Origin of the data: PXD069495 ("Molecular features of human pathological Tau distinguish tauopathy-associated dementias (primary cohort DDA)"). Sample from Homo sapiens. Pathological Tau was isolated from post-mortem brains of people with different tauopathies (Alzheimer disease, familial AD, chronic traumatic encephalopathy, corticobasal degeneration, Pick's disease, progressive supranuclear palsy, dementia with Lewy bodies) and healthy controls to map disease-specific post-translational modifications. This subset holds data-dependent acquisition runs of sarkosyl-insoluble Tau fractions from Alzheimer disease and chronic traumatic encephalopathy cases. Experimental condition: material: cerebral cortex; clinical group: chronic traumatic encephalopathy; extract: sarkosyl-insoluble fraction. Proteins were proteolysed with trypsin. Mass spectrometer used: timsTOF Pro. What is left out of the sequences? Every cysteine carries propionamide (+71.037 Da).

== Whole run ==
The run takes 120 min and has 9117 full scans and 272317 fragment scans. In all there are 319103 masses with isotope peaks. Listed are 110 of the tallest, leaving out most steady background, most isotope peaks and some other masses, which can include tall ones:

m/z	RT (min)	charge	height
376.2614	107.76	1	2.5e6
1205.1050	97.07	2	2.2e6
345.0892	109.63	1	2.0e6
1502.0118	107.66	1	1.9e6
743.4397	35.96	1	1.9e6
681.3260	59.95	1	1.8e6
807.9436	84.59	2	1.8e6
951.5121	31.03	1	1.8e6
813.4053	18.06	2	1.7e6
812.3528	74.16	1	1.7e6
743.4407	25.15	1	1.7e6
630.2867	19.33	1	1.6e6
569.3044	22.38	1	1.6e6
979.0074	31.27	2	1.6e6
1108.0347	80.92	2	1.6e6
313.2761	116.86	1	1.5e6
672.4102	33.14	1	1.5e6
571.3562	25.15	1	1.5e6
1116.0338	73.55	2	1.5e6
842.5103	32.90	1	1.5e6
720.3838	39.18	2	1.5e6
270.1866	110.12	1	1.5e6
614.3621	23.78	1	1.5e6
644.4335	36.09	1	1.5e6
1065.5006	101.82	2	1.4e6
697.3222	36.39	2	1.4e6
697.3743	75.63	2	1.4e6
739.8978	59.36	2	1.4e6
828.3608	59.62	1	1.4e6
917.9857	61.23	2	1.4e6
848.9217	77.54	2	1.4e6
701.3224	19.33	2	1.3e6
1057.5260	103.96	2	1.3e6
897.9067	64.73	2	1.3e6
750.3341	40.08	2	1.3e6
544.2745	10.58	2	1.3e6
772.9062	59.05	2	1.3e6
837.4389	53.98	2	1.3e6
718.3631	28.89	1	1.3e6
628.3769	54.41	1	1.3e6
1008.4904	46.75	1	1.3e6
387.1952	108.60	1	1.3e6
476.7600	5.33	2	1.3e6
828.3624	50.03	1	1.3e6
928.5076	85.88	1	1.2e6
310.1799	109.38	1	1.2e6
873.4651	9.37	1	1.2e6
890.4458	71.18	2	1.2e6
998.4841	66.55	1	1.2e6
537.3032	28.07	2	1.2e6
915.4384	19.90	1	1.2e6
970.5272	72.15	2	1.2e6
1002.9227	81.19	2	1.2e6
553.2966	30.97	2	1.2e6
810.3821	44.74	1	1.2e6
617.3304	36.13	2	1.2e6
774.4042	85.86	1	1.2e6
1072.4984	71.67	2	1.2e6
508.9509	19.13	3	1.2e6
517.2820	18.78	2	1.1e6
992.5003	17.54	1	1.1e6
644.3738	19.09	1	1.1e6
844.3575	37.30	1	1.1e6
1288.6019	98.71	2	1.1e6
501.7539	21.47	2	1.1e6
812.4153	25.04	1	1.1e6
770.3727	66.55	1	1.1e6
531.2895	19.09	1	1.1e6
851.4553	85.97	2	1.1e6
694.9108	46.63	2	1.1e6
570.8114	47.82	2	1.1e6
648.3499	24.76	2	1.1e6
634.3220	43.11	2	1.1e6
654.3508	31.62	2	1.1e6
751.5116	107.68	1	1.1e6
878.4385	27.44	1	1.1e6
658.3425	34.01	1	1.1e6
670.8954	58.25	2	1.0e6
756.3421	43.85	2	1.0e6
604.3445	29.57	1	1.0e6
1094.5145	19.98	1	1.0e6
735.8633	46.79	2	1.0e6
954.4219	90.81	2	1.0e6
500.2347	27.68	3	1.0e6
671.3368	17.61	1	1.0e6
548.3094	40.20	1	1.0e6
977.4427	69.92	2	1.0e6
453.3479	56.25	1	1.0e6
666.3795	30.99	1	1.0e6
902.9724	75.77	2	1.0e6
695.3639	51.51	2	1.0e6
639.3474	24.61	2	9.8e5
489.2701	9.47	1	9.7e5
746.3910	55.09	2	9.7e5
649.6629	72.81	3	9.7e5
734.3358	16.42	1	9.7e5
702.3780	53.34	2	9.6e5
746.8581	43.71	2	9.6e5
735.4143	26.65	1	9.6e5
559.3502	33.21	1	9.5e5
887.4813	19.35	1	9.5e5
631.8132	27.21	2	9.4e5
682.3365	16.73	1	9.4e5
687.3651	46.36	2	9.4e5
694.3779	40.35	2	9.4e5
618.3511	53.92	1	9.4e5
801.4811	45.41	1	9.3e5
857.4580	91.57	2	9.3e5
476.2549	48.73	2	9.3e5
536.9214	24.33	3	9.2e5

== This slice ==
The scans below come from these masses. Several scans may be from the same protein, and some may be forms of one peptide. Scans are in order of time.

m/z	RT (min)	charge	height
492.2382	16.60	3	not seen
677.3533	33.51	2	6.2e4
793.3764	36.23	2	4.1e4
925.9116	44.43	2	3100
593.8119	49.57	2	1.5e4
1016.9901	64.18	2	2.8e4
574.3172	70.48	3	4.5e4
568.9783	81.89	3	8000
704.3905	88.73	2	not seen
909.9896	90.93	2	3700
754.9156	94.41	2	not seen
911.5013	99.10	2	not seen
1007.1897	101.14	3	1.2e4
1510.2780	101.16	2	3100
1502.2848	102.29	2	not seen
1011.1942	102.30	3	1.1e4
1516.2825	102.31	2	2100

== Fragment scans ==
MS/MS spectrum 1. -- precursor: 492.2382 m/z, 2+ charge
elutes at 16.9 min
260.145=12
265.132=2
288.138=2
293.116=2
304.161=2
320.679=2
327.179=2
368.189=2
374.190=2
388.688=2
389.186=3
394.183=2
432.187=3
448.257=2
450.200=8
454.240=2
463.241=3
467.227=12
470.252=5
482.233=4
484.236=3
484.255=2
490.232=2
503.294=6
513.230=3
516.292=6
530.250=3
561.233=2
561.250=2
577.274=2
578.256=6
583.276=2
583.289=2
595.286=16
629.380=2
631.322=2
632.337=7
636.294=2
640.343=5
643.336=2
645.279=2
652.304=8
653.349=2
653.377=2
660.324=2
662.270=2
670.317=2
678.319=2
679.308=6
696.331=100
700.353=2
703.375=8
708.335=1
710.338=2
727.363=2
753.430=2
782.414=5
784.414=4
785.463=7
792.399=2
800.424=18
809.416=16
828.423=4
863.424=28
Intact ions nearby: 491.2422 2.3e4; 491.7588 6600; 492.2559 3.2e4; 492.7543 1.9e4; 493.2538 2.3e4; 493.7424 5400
Putative IDs:
#1 CITQYER	99%
Source protein: Major prion protein (PRNP, P04156)
Annotation:
- a2+, 260.145
- b2+, 288.138
- internal-YE, 293.116
- y2+, 304.161
- b3+, 389.186
- y3-NH3+, 450.200
- y3+, 467.227
- y4-H2O+, 577.274
- y4-NH3+, 578.256
- y4+, 595.286
- y5-H2O+, 678.319
- y5-NH3+, 679.308
- y5+, 696.331
- y6+, 809.416

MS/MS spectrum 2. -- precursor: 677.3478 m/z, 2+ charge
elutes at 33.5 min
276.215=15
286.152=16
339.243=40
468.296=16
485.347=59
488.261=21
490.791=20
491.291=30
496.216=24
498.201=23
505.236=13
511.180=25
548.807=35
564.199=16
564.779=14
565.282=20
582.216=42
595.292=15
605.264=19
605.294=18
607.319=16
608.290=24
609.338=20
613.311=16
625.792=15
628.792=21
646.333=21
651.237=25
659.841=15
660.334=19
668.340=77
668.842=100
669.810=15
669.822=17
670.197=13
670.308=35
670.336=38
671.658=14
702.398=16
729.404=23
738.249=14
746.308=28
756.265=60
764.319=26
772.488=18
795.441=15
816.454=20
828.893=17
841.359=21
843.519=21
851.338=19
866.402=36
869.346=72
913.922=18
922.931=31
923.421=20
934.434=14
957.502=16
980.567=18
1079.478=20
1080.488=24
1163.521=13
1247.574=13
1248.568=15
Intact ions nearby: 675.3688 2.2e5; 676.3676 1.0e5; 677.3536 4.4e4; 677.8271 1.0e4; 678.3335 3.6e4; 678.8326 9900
Putative IDs:
#1 EEDHACIPIKK	99%
Source protein: Elongation factor 2 (EEF2, P13639)
Annotation:
- internal-PIK, 339.243
- y4+, 485.347
- y8++, 490.791
- b4+, 511.180
- b5-H2O+, 564.199
- b5+, 582.216
- b10-H2O++, 595.292
- parent-H2O++, 668.340
- parent-NH3++, 668.842
- b6-H2O+, 738.249
- b6+, 756.265
- y6+, 772.488
- a7+, 841.359
- y7+, 843.519
- b7-H2O+, 851.338
- b7+, 869.346
- y8+, 980.567
- b9+, 1079.478
- b9+ 13C, 1080.488

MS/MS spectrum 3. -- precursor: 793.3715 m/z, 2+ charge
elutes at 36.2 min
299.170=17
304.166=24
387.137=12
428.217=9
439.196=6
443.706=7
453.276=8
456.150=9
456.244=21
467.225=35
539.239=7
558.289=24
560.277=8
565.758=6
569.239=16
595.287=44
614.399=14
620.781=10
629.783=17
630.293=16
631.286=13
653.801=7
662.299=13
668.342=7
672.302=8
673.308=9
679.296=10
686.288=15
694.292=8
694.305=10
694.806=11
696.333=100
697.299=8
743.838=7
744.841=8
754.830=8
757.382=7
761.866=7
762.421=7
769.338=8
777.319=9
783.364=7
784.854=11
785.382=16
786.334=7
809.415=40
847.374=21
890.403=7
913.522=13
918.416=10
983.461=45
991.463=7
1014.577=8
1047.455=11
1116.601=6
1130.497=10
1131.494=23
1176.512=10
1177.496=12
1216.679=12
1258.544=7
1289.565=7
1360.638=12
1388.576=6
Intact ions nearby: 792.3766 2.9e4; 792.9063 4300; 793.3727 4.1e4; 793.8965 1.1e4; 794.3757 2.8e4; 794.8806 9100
Against scan 1, this peptide measures about 602.27 Da heavier. Shared peaks include that scan's y2+, y3+, y4+, y5+ and y6+. Moved by the same mass: that scan's b2+ to 890.403 (b7+ here), b3+ to 991.463 (b8+ here).
Putative IDs:
#1 VVEQM(+15.99)CITQYER	99%
Source protein: Major prion protein (PRNP, P04156)
Annotation:
- y2+, 304.166
- b4+, 456.244
- y3+, 467.225
- y8++, 565.758
- y4+, 595.287
- y9-H2O++, 620.781
- y9++, 629.783
- y10-CH4SO++, 662.299
- y5-NH3+, 679.296
- y10++, 694.305
- y10++ 13C, 694.806
- y5+, 696.333
- y11++, 743.838
- b6+, 777.319
- parent-NH3++, 784.854
- y6+, 809.415
- b7+, 890.403
- y7+, 983.461
- b8+, 991.463
- y8+, 1130.497
- y9+, 1258.544

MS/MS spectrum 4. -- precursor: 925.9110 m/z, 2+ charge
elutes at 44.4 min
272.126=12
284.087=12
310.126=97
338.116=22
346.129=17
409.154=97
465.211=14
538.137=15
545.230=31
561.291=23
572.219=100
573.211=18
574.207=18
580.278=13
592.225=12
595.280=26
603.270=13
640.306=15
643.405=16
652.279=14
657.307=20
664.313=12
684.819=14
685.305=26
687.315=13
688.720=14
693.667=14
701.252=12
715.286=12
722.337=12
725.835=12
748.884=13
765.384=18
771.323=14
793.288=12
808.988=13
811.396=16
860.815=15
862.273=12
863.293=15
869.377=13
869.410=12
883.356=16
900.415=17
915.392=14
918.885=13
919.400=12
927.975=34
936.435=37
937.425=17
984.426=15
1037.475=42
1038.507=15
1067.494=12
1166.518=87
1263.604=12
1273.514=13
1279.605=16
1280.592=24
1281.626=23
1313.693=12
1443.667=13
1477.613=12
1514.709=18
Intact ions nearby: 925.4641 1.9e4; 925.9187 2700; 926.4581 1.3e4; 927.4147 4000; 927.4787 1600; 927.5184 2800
Putative IDs:
#1 CYAYIETSSNSADIDK	90%
Source protein: Zinc finger ZZ-type and EF-hand domain-containing protein 1 (ZZEF1, O43149)
Annotation:
- a2+, 310.126
- b2+, 338.116
- b3+, 409.154
- y5+, 561.291
- b4+, 572.219
- y12++, 640.306
- a5+, 657.307
- b5+, 685.305
- b7+, 915.392
- y9-NH3+, 919.400
- y9+, 936.435
- b8-H2O+, 984.426
- y10+, 1037.475
- y11+, 1166.518
- b11-NH3+, 1273.514
- y12+, 1279.605

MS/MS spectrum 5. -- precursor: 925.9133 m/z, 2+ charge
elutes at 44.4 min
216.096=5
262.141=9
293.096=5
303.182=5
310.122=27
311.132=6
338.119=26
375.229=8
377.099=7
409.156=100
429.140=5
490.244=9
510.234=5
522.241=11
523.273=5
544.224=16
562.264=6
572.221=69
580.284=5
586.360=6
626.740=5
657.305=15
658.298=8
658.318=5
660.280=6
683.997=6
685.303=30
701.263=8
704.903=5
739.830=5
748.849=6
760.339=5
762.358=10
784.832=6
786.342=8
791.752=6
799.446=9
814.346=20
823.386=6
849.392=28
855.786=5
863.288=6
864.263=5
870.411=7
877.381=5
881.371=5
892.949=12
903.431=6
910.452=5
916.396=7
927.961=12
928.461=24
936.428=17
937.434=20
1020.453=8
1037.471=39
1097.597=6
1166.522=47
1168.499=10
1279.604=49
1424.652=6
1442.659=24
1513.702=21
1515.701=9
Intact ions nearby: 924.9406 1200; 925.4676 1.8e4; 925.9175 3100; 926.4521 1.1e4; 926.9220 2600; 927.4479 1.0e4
The same precursor as scan 4 and at about the same time. Shared peaks include that scan's b2+, b3+, b4+, b5+, y9+, y10+, y11+ and y12+.
Putative IDs:
#1 CYAYIETSSNSADIDK	99%
Source protein: Zinc finger ZZ-type and EF-hand domain-containing protein 1 (ZZEF1, O43149)
Annotation:
- y2+, 262.141
- a2+, 310.122
- b2+, 338.119
- y3+, 375.229
- b3+, 409.156
- y4+, 490.244
- y10-H2O++, 510.234
- a4+, 544.224
- b4+, 572.221
- a5+, 657.305
- b5+, 685.303
- y14-NH3++, 748.849
- y7+, 762.358
- b6+, 814.346
- y8+, 849.392
- y9+, 936.428
- y10-NH3+, 1020.453
- y10+, 1037.471
- y11+, 1166.522
- y12+, 1279.604
- y13-H2O+, 1424.652
- y13+, 1442.659
- y14+, 1513.702

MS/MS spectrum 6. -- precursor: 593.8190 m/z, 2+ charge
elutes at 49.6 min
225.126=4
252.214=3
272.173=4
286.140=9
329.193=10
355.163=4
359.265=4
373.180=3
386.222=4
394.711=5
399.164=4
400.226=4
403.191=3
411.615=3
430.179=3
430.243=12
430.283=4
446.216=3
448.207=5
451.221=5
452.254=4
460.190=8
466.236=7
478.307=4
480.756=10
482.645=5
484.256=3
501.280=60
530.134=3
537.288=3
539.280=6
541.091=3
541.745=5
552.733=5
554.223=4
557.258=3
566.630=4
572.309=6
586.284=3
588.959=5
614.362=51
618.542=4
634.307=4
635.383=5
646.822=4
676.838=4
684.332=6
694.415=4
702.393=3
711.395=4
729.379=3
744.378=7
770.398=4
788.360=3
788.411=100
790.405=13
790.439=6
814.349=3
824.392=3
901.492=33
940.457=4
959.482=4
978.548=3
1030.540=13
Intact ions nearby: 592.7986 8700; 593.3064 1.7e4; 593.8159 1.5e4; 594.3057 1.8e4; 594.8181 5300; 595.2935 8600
Putative IDs:
#1 GVEICIATPGR	99%
Source protein: Probable ATP-dependent RNA helicase DDX17 (DDX17, Q92841) (or a close relative)
Annotation:
- b3+, 286.140
- y3+, 329.193
- y7++, 394.711
- y4+, 430.243
- y5-NH3+, 484.256
- y5+, 501.280
- y6+, 614.362
- y7-H2O+, 770.398
- y7+, 788.411
- y8+, 901.492
- y9+, 1030.540

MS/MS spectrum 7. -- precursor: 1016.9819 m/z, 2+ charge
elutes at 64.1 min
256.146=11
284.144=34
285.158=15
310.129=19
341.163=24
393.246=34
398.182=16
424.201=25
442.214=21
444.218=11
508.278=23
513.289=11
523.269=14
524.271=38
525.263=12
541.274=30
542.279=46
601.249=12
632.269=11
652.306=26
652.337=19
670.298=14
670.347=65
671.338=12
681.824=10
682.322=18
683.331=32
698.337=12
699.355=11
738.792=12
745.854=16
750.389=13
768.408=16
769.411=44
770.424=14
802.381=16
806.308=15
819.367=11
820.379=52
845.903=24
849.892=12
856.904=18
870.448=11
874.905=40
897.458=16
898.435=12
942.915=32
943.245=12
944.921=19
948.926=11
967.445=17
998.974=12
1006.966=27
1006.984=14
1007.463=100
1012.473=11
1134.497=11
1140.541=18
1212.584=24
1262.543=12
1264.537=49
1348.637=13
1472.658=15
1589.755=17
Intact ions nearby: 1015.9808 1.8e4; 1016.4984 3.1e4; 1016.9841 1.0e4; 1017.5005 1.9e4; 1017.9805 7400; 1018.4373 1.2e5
Putative IDs: unassigned

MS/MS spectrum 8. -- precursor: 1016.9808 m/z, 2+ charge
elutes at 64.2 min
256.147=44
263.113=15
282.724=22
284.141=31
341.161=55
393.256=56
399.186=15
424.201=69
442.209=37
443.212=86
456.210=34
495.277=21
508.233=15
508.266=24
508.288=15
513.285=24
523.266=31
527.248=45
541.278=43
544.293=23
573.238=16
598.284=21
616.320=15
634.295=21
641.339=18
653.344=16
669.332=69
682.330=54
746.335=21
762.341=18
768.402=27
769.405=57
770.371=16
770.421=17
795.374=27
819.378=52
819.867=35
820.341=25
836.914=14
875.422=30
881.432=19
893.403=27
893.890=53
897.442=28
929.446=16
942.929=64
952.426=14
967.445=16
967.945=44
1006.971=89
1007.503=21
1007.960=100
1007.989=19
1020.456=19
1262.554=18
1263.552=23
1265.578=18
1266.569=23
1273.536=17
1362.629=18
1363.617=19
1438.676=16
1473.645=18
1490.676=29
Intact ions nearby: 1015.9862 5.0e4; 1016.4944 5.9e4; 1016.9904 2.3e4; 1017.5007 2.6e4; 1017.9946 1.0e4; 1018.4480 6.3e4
Putative IDs: unknown

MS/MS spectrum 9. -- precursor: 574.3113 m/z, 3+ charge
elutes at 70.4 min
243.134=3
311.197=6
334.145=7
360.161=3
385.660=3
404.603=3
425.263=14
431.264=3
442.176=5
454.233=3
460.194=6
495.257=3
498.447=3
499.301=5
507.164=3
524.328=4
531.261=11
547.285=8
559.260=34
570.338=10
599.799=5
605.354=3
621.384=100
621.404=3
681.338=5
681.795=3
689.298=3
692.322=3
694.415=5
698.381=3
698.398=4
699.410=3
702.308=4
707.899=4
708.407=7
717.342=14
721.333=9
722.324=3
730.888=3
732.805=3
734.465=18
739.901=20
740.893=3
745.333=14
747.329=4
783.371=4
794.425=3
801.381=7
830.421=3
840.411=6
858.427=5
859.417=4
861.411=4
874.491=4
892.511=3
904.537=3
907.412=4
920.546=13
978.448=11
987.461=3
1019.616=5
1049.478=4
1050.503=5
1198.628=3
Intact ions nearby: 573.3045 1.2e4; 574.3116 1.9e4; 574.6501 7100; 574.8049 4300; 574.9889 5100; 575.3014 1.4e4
Putative IDs:
#1 LEPQSM(+15.99)VWLPVLHR	99%
Source protein: Utrophin (UTRN, P46939) (or a close relative)
Annotation:
- b2+, 243.134
- y5++, 311.197
- internal-SM(+15.99)V, 334.145
- y3+, 425.263
- y4+, 524.328
- y5+, 621.384
- b6+, 702.308
- y12-CH4SO++, 707.899
- y6+, 734.465
- y12++, 739.901
- internal-PQSM(+15.99)VW, 745.333
- b7-H2O+, 783.371
- b7+, 801.381
- y7+, 920.546
- b8+, 987.461
- y8+, 1019.616

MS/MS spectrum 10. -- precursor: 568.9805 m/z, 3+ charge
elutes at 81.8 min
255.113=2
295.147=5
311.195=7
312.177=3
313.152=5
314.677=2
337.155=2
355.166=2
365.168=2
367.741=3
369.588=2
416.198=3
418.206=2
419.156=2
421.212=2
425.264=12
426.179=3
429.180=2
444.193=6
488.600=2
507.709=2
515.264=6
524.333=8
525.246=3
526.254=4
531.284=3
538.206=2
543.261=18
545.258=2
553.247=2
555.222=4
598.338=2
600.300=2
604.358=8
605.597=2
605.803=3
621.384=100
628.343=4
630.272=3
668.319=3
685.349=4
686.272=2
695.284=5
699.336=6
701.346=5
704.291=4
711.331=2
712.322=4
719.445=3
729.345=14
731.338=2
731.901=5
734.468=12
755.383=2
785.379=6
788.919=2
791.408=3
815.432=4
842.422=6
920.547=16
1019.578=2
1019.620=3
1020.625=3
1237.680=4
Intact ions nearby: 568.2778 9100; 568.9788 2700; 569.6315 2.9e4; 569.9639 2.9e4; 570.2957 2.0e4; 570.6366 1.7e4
Relative to scan 9, this peptide measures about 15.99 Da lighter. Shared peaks include scan 9's y3+, y4+, y5+, y5++, y6+, y7+ and y8+. Moved by the same mass, divided by the ion's charge: that scan's b7+ to 785.379, y12++ to 731.901.
Putative IDs:
#1 LEPQSMVWLPVLHR	99%
Source protein: Utrophin (UTRN, P46939) (or a close relative)
Annotation:
- y2-NH3+, 295.147
- y5++, 311.195
- y2+, 312.177
- internal-PQS, 313.152
- y6++, 367.741
- y3+, 425.264
- internal-PQSM, 444.193
- y4+, 524.333
- y13+++, 531.284
- internal-PQSMV, 543.261
- y5-NH3+, 604.358
- y5+, 621.384
- b6-H2O+, 668.319
- y12++, 731.901
- y6+, 734.468
- b7+, 785.379
- y7+, 920.547
- y8+, 1019.620
- y8+ 13C, 1020.625
- y10+, 1237.680

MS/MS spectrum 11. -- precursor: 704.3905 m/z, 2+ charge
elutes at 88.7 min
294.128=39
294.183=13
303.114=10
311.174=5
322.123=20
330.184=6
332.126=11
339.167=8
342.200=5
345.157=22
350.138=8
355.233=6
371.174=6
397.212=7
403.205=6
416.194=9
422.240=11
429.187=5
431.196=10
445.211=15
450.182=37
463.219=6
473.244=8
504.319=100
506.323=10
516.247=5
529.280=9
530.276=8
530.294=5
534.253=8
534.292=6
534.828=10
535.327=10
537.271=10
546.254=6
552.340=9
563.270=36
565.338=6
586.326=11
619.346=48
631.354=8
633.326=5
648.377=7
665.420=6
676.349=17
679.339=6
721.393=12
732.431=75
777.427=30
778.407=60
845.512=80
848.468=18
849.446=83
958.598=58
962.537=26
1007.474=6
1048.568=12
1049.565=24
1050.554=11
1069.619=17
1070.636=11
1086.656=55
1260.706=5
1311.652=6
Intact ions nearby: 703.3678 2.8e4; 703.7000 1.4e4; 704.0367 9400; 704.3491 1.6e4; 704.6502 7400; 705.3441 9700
Putative IDs:
#1 FCQLILDPIFK	99%
Source protein: Elongation factor 2 (EEF2, P13639)
Annotation:
- a2+, 294.128
- y2+, 294.183
- internal-CQ, 303.114
- b2+, 322.123
- internal-QLI, 355.233
- b3+, 450.182
- internal-DPIF, 473.244
- y4+, 504.319
- internal-CQLI, 529.280
- y9-H2O++, 534.828
- y9-H2O++ 13C, 535.327
- b4+, 563.270
- y5+, 619.346
- b5+, 676.349
- y6+, 732.431
- y7+, 845.512
- y8+, 958.598
- y9+, 1086.656
- y10+, 1260.706

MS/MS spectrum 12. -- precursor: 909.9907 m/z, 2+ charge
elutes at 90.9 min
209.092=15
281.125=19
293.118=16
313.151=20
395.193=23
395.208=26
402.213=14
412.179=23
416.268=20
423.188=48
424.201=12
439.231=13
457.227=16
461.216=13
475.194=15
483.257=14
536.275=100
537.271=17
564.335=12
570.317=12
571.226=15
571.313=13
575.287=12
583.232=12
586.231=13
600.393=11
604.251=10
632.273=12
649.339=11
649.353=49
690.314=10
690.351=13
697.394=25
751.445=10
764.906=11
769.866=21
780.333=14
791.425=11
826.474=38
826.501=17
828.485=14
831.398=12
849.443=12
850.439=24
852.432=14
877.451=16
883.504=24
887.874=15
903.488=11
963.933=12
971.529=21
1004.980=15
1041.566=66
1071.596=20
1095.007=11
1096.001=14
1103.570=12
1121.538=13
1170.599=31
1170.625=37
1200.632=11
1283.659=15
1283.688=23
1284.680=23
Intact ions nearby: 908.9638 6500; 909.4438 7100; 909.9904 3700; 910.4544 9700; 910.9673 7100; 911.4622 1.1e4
Putative IDs:
#1 (-17.03)-QPDVILEASGPEAIQIR	99%
Source protein: Utrophin (UTRN, P46939)
Annotation:
- b2+, 209.092
- internal-ASGP, 313.151
- a4+, 395.193
- y3+, 416.268
- b4+, 423.188
- b5+, 536.275
- y5+, 600.393
- b6+, 649.353
- y7+, 826.474
- b8+, 849.443
- y8+, 883.504
- y10+, 1041.566
- y11+, 1170.599
- y12+, 1283.688

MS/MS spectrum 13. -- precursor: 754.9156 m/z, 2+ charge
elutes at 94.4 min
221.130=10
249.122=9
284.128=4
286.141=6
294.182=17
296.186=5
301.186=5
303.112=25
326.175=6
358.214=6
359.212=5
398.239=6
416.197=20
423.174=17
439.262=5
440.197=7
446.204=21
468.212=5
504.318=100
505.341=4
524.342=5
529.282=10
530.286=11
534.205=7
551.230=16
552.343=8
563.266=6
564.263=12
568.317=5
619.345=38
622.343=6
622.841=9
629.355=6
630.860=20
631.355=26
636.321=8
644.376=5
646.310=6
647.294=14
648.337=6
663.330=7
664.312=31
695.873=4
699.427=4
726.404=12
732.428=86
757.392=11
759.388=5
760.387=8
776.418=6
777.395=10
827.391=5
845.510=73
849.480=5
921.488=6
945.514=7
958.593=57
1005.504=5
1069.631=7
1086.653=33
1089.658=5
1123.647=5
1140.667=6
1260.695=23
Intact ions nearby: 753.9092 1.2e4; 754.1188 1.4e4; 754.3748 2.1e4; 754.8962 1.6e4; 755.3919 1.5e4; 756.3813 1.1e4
Compared with scan 11, the neutral mass is about 101.05 Da heavier. Shared peaks include scan 11's y2+, y4+, y5+, y6+, y7+, y8+, y9+ and y10+. Shifted by that mass: that scan's b2+ to 423.174 (b3+ here), b3+ to 551.230 (b4+ here), b4+ to 664.312 (b5+ here), b5+ to 777.395 (b6+ here).
Putative IDs:
#1 TFCQLILDPIFK	99%
Source protein: Elongation factor 2 (EEF2, P13639)
Annotation:
- a2+, 221.130
- b2+, 249.122
- y2+, 294.182
- internal-CQ, 303.112
- internal-PIF, 358.214
- internal-CQL, 416.197
- b3+, 423.174
- y4+, 504.318
- internal-CQLI, 529.282
- b4-NH3+, 534.205
- b4+, 551.230
- internal-FCQL, 563.266
- y5+, 619.345
- y10-NH3++, 622.343
- y10++, 630.860
- a5+, 636.321
- b5-H2O+, 646.310
- b5-NH3+, 647.294
- b5+, 664.312
- y11-NH3++, 695.873
- y6+, 732.428
- b6-H2O+, 759.388
- b6+, 777.395
- y7+, 845.510
- y8+, 958.593
- b8+, 1005.504
- y9-NH3+, 1069.631
- y9+, 1086.653
- y10+, 1260.695

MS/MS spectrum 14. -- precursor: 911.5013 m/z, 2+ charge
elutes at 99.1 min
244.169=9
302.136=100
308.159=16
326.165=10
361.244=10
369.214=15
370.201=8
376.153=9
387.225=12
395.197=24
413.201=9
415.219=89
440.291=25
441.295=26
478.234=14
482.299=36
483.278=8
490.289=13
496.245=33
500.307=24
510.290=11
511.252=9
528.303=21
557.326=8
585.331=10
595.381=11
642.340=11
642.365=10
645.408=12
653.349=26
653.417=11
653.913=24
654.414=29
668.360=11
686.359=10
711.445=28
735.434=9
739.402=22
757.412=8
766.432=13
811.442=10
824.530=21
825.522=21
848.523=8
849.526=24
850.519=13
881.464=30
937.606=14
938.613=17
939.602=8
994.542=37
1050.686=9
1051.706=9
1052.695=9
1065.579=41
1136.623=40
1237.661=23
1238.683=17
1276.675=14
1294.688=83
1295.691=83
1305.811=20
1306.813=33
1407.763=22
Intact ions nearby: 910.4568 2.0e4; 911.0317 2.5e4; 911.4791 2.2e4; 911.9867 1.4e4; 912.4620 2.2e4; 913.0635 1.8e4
Putative IDs:
#1 SDVLLGTAALDIYETLK	99%
Source protein: E3 ubiquitin-protein ligase Itchy homolog (ITCH, Q96J02)
Annotation:
- b3+, 302.136
- y3+, 361.244
- a4+, 387.225
- b4+, 415.219
- y4+, 490.289
- a5+, 500.307
- b5-H2O+, 510.290
- b5+, 528.303
- a6+, 557.326
- b6+, 585.331
- y5+, 653.349
- b7-H2O+, 668.360
- b7+, 686.359
- b8-H2O+, 739.402
- b8+, 757.412
- y6+, 766.432
- y7+, 881.464
- y8+, 994.542
- y9+, 1065.579
- y10+, 1136.623
- y11+, 1237.661
- y12-H2O+, 1276.675
- y12+, 1294.688
- y12+ 13C, 1295.691
- y13+, 1407.763

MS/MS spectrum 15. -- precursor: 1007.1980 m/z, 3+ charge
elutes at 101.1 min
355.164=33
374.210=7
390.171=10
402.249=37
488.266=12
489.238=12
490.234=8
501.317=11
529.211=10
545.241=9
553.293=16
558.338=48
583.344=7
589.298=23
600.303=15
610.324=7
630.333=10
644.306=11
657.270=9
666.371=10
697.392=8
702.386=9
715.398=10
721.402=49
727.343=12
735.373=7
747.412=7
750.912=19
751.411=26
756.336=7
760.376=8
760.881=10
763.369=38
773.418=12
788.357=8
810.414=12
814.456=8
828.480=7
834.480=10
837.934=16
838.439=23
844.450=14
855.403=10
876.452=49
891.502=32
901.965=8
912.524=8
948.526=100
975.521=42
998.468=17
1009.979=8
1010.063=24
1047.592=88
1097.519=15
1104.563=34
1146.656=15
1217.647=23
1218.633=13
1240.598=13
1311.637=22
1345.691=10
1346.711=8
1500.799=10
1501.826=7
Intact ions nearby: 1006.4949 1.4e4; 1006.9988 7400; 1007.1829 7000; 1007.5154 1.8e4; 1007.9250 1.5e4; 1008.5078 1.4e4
Putative IDs:
#1 LM(+15.99)EPIYLVEIQCPEQVVGGIYGVLNR	99%
Source protein: Elongation factor 2 (EEF2, P13639)
Annotation:
- b3+, 390.171
- y3+, 402.249
- y4+, 501.317
- internal-QCPE, 529.211
- internal-EIQC, 545.241
- internal-PEQVV, 553.293
- y5+, 558.338
- b5+, 600.303
- y13++, 702.386
- internal-PIYLVE, 715.398
- y6+, 721.402
- a6+, 735.373
- y14++, 750.912
- y14++ 13C, 751.411
- b6+, 763.369
- y7+, 834.480
- y15++, 837.934
- y15++ 13C, 838.439
- b7+, 876.452
- y8+, 891.502
- y16++, 901.965
- y9+, 948.526
- b8+, 975.521
- y10+, 1047.592
- b9+, 1104.563
- y11+, 1146.656
- b10+, 1217.647
- b11+, 1345.691
- y14+, 1500.799
Likely interfering peptide: FEGGVVIAADMLGSYGSLAR/2 at m/z 1007.02, with b6+ 589.298, b8+ 773.418, y8+ 810.414, b9+ 844.450, y12+ 1240.598, y13+ 1311.637

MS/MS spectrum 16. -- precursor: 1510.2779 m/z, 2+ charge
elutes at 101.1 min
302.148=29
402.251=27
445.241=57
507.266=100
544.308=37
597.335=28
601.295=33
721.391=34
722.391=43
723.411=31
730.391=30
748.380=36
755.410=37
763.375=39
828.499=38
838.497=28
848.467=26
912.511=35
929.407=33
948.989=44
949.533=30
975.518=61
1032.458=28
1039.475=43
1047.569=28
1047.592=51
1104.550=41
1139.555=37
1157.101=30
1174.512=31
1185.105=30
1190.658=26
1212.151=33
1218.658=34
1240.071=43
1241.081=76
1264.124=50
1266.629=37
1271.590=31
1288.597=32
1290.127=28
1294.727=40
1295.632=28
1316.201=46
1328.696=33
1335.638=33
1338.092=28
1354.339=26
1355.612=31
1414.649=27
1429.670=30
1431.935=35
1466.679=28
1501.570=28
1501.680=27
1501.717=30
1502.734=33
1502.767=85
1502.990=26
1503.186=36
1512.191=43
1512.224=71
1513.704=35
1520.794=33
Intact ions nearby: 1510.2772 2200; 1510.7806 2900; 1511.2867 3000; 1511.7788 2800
The same neutral mass as scan 15, at another charge and at about the same time. The peaks in common include scan 15's b6+, b8+, b9+, y3+, y6+ and y10+.
Putative IDs:
#1 LM(+15.99)EPIYLVEIQCPEQVVGGIYGVLNR	60%
Source protein: Elongation factor 2 (EEF2, P13639), if the peptide is right
Annotation:
- y3+, 402.251
- y6+, 721.391
- b6+, 763.375
- b8+, 975.518
- y10+, 1047.592
- b9+, 1104.550
- b11-NH3+, 1328.696
- b12-H2O+, 1501.717
- b12-NH3+, 1502.734

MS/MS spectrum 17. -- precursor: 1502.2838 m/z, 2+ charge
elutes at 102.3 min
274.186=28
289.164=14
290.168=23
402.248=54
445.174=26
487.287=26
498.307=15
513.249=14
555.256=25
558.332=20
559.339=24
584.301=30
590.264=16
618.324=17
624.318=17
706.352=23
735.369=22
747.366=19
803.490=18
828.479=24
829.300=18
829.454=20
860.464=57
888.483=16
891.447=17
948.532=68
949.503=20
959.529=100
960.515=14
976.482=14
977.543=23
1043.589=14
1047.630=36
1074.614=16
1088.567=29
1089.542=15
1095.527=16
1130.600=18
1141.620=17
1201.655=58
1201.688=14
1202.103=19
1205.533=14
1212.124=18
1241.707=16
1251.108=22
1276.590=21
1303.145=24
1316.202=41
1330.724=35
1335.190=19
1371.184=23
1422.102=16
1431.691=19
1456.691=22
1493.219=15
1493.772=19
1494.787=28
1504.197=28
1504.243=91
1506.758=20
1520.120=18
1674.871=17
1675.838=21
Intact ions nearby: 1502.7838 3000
Against scan 15, this peptide measures about 16.02 Da lighter. Recurring here: scan 15's y3+, y5+ and y9+. Shifted by that mass: that scan's b6+ to 747.366, b9+ to 1088.567.
Putative IDs:
#1 LMEPIYLVEIQCPEQVVGGIYGVLNR	90%
Source protein: Elongation factor 2 (EEF2, P13639)
Annotation:
- y2+, 289.164
- y3+, 402.248
- internal-IQCP, 513.249
- y5+, 558.332
- b5+, 584.301
- b6+, 747.366
- b7+, 860.464
- y9+, 948.532
- y17-H2O++, 949.503
- b8+, 959.529
- b9+, 1088.567
- b10+, 1201.655
- y21-NH3++, 1202.103
- parent-NH3++, 1493.772
- y15+, 1674.871

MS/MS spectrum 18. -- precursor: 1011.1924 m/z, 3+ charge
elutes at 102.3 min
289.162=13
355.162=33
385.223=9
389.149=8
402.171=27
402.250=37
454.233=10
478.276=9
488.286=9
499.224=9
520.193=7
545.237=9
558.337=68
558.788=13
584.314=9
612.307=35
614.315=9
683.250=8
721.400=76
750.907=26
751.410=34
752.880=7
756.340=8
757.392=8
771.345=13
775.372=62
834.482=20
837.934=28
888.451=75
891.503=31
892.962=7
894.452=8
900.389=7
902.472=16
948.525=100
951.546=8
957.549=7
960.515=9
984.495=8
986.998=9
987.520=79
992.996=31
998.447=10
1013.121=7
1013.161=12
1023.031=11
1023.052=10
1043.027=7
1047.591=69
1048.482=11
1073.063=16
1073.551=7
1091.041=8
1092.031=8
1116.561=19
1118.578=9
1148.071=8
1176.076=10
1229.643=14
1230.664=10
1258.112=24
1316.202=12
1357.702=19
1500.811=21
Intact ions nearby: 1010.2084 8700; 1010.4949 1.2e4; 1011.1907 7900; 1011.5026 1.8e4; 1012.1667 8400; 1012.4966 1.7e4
Relative to scan 17, the neutral mass is about 28.00 Da heavier. Shared peaks include scan 17's y2+, y3+, y5+ and y9+. Moved by the same mass: that scan's b5+ to 612.307, b6+ to 775.372, b7+ to 888.451, b8+ to 987.520, b9+ to 1116.561.
Putative IDs:
#1 (+27.99)-LMEPIYLVEIQCPEQVVGGIYGVLNR	85%
Source protein: Elongation factor 2 (EEF2, P13639)
Annotation:
- y2+, 289.162
- internal-PEQ, 355.162
- y3-NH3+, 385.223
- b3+, 402.171
- y3+, 402.250
- b4+, 499.224
- internal-EIQC, 545.237
- y5+, 558.337
- a5+, 584.314
- b5+, 612.307
- y6+, 721.400
- y14++, 750.907
- y14++ 13C, 751.410
- b6+, 775.372
- y7+, 834.482
- y15++, 837.934
- b7+, 888.451
- y8+, 891.503
- y16-H2O++, 892.962
- y9+, 948.525
- b8+, 987.520
- y18++, 1023.031
- y10+, 1047.591
- b9+, 1116.561
- b10+, 1229.643
- b11+, 1357.702
- y14+, 1500.811

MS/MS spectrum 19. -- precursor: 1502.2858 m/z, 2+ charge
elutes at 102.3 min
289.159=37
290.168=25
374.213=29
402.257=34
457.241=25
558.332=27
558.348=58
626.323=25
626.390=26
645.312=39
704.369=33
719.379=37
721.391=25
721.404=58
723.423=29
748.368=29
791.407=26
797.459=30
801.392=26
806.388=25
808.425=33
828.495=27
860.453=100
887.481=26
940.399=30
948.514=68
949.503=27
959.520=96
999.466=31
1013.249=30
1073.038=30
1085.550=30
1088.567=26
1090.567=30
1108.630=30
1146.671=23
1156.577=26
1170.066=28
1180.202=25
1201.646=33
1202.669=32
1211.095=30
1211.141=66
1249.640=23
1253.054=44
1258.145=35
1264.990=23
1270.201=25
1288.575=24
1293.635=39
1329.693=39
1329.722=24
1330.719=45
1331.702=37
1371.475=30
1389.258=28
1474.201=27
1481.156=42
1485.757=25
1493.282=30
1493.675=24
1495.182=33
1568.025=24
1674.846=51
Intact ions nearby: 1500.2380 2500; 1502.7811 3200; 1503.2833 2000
Same precursor as scan 17 and at about the same time. Shared peaks include that scan's b7+, b8+, b9+, b10+, y2+, y5+, y9+ and y15+.
Putative IDs:
#1 LMEPIYLVEIQCPEQVVGGIYGVLNR	90%
Source protein: Elongation factor 2 (EEF2, P13639)
Annotation:
- y2+, 289.159
- y5+, 558.332
- y6-NH3+, 704.369
- y6+, 721.404
- b7+, 860.453
- y9+, 948.514
- y17-H2O++, 949.503
- b8+, 959.520
- b9+, 1088.567
- y11+, 1146.671
- b10+, 1201.646
- y22-H2O++, 1258.145
- b11+, 1329.722
- b12-H2O+, 1485.757
- parent-H2O++, 1493.282
- y15+, 1674.846

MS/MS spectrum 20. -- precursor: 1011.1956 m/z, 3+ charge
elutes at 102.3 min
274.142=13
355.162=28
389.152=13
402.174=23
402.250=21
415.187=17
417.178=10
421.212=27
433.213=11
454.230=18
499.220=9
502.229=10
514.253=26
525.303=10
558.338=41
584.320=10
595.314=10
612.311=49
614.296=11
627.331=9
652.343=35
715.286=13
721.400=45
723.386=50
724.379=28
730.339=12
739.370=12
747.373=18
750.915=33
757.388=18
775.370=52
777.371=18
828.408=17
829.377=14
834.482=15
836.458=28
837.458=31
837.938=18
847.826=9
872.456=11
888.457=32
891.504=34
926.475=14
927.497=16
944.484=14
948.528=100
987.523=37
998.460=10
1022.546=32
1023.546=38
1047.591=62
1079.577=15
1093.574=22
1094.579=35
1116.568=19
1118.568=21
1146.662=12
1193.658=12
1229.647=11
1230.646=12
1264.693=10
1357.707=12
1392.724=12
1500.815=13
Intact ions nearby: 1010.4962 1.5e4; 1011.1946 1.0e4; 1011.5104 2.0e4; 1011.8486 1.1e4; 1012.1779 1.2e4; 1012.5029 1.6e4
The same precursor as scan 18 and at about the same time. Recurring here: that scan's y6+, y7+, y8+, y9+, y10+, y14+, y14++ and y15++.
Putative IDs:
#1 (+27.99)-LMEPIYLVEIQCPEQVVGGIYGVLNR	90%
Source protein: Elongation factor 2 (EEF2, P13639)
Annotation:
- internal-PEQ, 355.162
- b3+, 402.174
- y3+, 402.250
- internal-PEQV, 454.230
- b4+, 499.220
- y5+, 558.338
- b5+, 612.311
- y6+, 721.400
- a6+, 747.373
- y14++, 750.915
- b6+, 775.370
- y7+, 834.482
- y15++, 837.938
- b7+, 888.457
- y8+, 891.504
- y9+, 948.528
- b8+, 987.523
- y10+, 1047.591
- b9+, 1116.568
- y11+, 1146.662
- b10+, 1229.647
- b10+ 13C, 1230.646
- b11+, 1357.707
- y14+, 1500.815

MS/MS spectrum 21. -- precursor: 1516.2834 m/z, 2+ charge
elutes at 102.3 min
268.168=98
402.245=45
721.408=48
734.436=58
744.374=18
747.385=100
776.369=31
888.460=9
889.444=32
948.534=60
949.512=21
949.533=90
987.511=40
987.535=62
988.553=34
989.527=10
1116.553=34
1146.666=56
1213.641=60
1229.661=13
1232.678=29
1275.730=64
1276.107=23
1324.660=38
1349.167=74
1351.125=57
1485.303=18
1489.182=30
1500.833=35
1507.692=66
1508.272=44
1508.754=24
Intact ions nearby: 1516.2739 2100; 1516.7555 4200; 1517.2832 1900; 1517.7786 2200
Same neutral mass and time as scan 18, whose b7+, b8+, b9+, b10+, y3+, y6+, y9+ and y14+ recur. So it is probably the same peptide, although on its own this scan gives no match.
Putative IDs: none found

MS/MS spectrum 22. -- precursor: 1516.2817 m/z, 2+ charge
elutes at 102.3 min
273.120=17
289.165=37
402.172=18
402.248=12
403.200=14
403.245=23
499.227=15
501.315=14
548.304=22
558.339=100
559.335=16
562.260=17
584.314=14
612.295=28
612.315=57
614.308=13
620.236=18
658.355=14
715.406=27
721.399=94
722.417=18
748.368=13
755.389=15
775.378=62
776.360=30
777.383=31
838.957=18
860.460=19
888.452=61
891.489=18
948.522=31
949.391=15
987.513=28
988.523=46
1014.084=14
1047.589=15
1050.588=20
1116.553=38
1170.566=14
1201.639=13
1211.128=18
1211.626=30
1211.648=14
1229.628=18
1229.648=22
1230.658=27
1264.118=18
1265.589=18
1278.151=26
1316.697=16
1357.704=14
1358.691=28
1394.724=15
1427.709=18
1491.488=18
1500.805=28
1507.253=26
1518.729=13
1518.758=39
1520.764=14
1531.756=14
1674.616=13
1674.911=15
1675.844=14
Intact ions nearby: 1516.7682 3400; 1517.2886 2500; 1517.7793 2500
The same neutral mass as scan 18, in a different charge state and at about the same time. The peaks in common include scan 18's y2+, y3+, y5+, y6+, y8+, y9+, y10+ and y14+.
Putative IDs:
#1 (+27.99)-LMEPIYLVEIQCPEQVVGGIYGVLNR	90%
Source protein: Elongation factor 2 (EEF2, P13639)
Annotation:
- y2+, 289.165
- b3+, 402.172
- y3+, 402.248
- b4+, 499.227
- y4+, 501.315
- y5+, 558.339
- a5+, 584.314
- b5+, 612.315
- internal-PIYLVE, 715.406
- y6+, 721.399
- b6+, 775.378
- a7+, 860.460
- b7+, 888.452
- y8+, 891.489
- y9+, 948.522
- b8+, 987.513
- y10+, 1047.589
- b9+, 1116.553
- y21-H2O++, 1201.639
- b10-H2O+, 1211.648
- b10+, 1229.648
- b10+ 13C, 1230.658
- b11+, 1357.704
- y14+, 1500.805
- parent-H2O++, 1507.253
- b12+, 1531.756

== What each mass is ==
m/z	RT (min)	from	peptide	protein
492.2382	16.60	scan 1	CITQYER	PRNP
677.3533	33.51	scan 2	EEDHACIPIKK	EEF2
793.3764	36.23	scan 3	VVEQM(+15.99)CITQYER	PRNP
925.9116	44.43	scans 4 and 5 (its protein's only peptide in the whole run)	CYAYIETSSNSADIDK	ZZEF1 (rests on one peptide)
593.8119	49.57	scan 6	GVEICIATPGR	DDX17 (or a close relative)
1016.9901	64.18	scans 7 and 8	not assigned	-
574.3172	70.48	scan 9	LEPQSM(+15.99)VWLPVLHR	UTRN (or a close relative)
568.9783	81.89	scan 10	LEPQSMVWLPVLHR	UTRN (or a close relative)
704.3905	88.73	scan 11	FCQLILDPIFK	EEF2
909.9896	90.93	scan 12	(-17.03)-QPDVILEASGPEAIQIR	UTRN
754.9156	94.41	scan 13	TFCQLILDPIFK	EEF2
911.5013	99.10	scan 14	SDVLLGTAALDIYETLK	ITCH
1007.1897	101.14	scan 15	LM(+15.99)EPIYLVEIQCPEQVVGGIYGVLNR	EEF2
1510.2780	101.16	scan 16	LM(+15.99)EPIYLVEIQCPEQVVGGIYGVLNR (uncertain)	EEF2, if the peptide is right
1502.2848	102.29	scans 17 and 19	LMEPIYLVEIQCPEQVVGGIYGVLNR	EEF2
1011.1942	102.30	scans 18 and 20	(+27.99)-LMEPIYLVEIQCPEQVVGGIYGVLNR	EEF2
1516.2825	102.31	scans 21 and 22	(+27.99)-LMEPIYLVEIQCPEQVVGGIYGVLNR	EEF2

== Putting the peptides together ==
- Scans 1 and 3: 2 peptides of Major prion protein (PRNP, P04156). These scans cover residues 209-220 of its 253 residues.
- Scans 2, 11, 13, 15, 17, 18, 19, 20 and 22: 4 peptides of Elongation factor 2 (EEF2, P13639). These scans cover residues 288-299, 562-572 and 740-765 of its 858 residues. Scan 16 may belong here too.
- Scans 9, 10 and 12: 2 peptides of Utrophin (UTRN, P46939). These scans cover residues 1931-1947 and 3044-3057 of its 3433 residues. 1 of the peptides could also come from a close relative.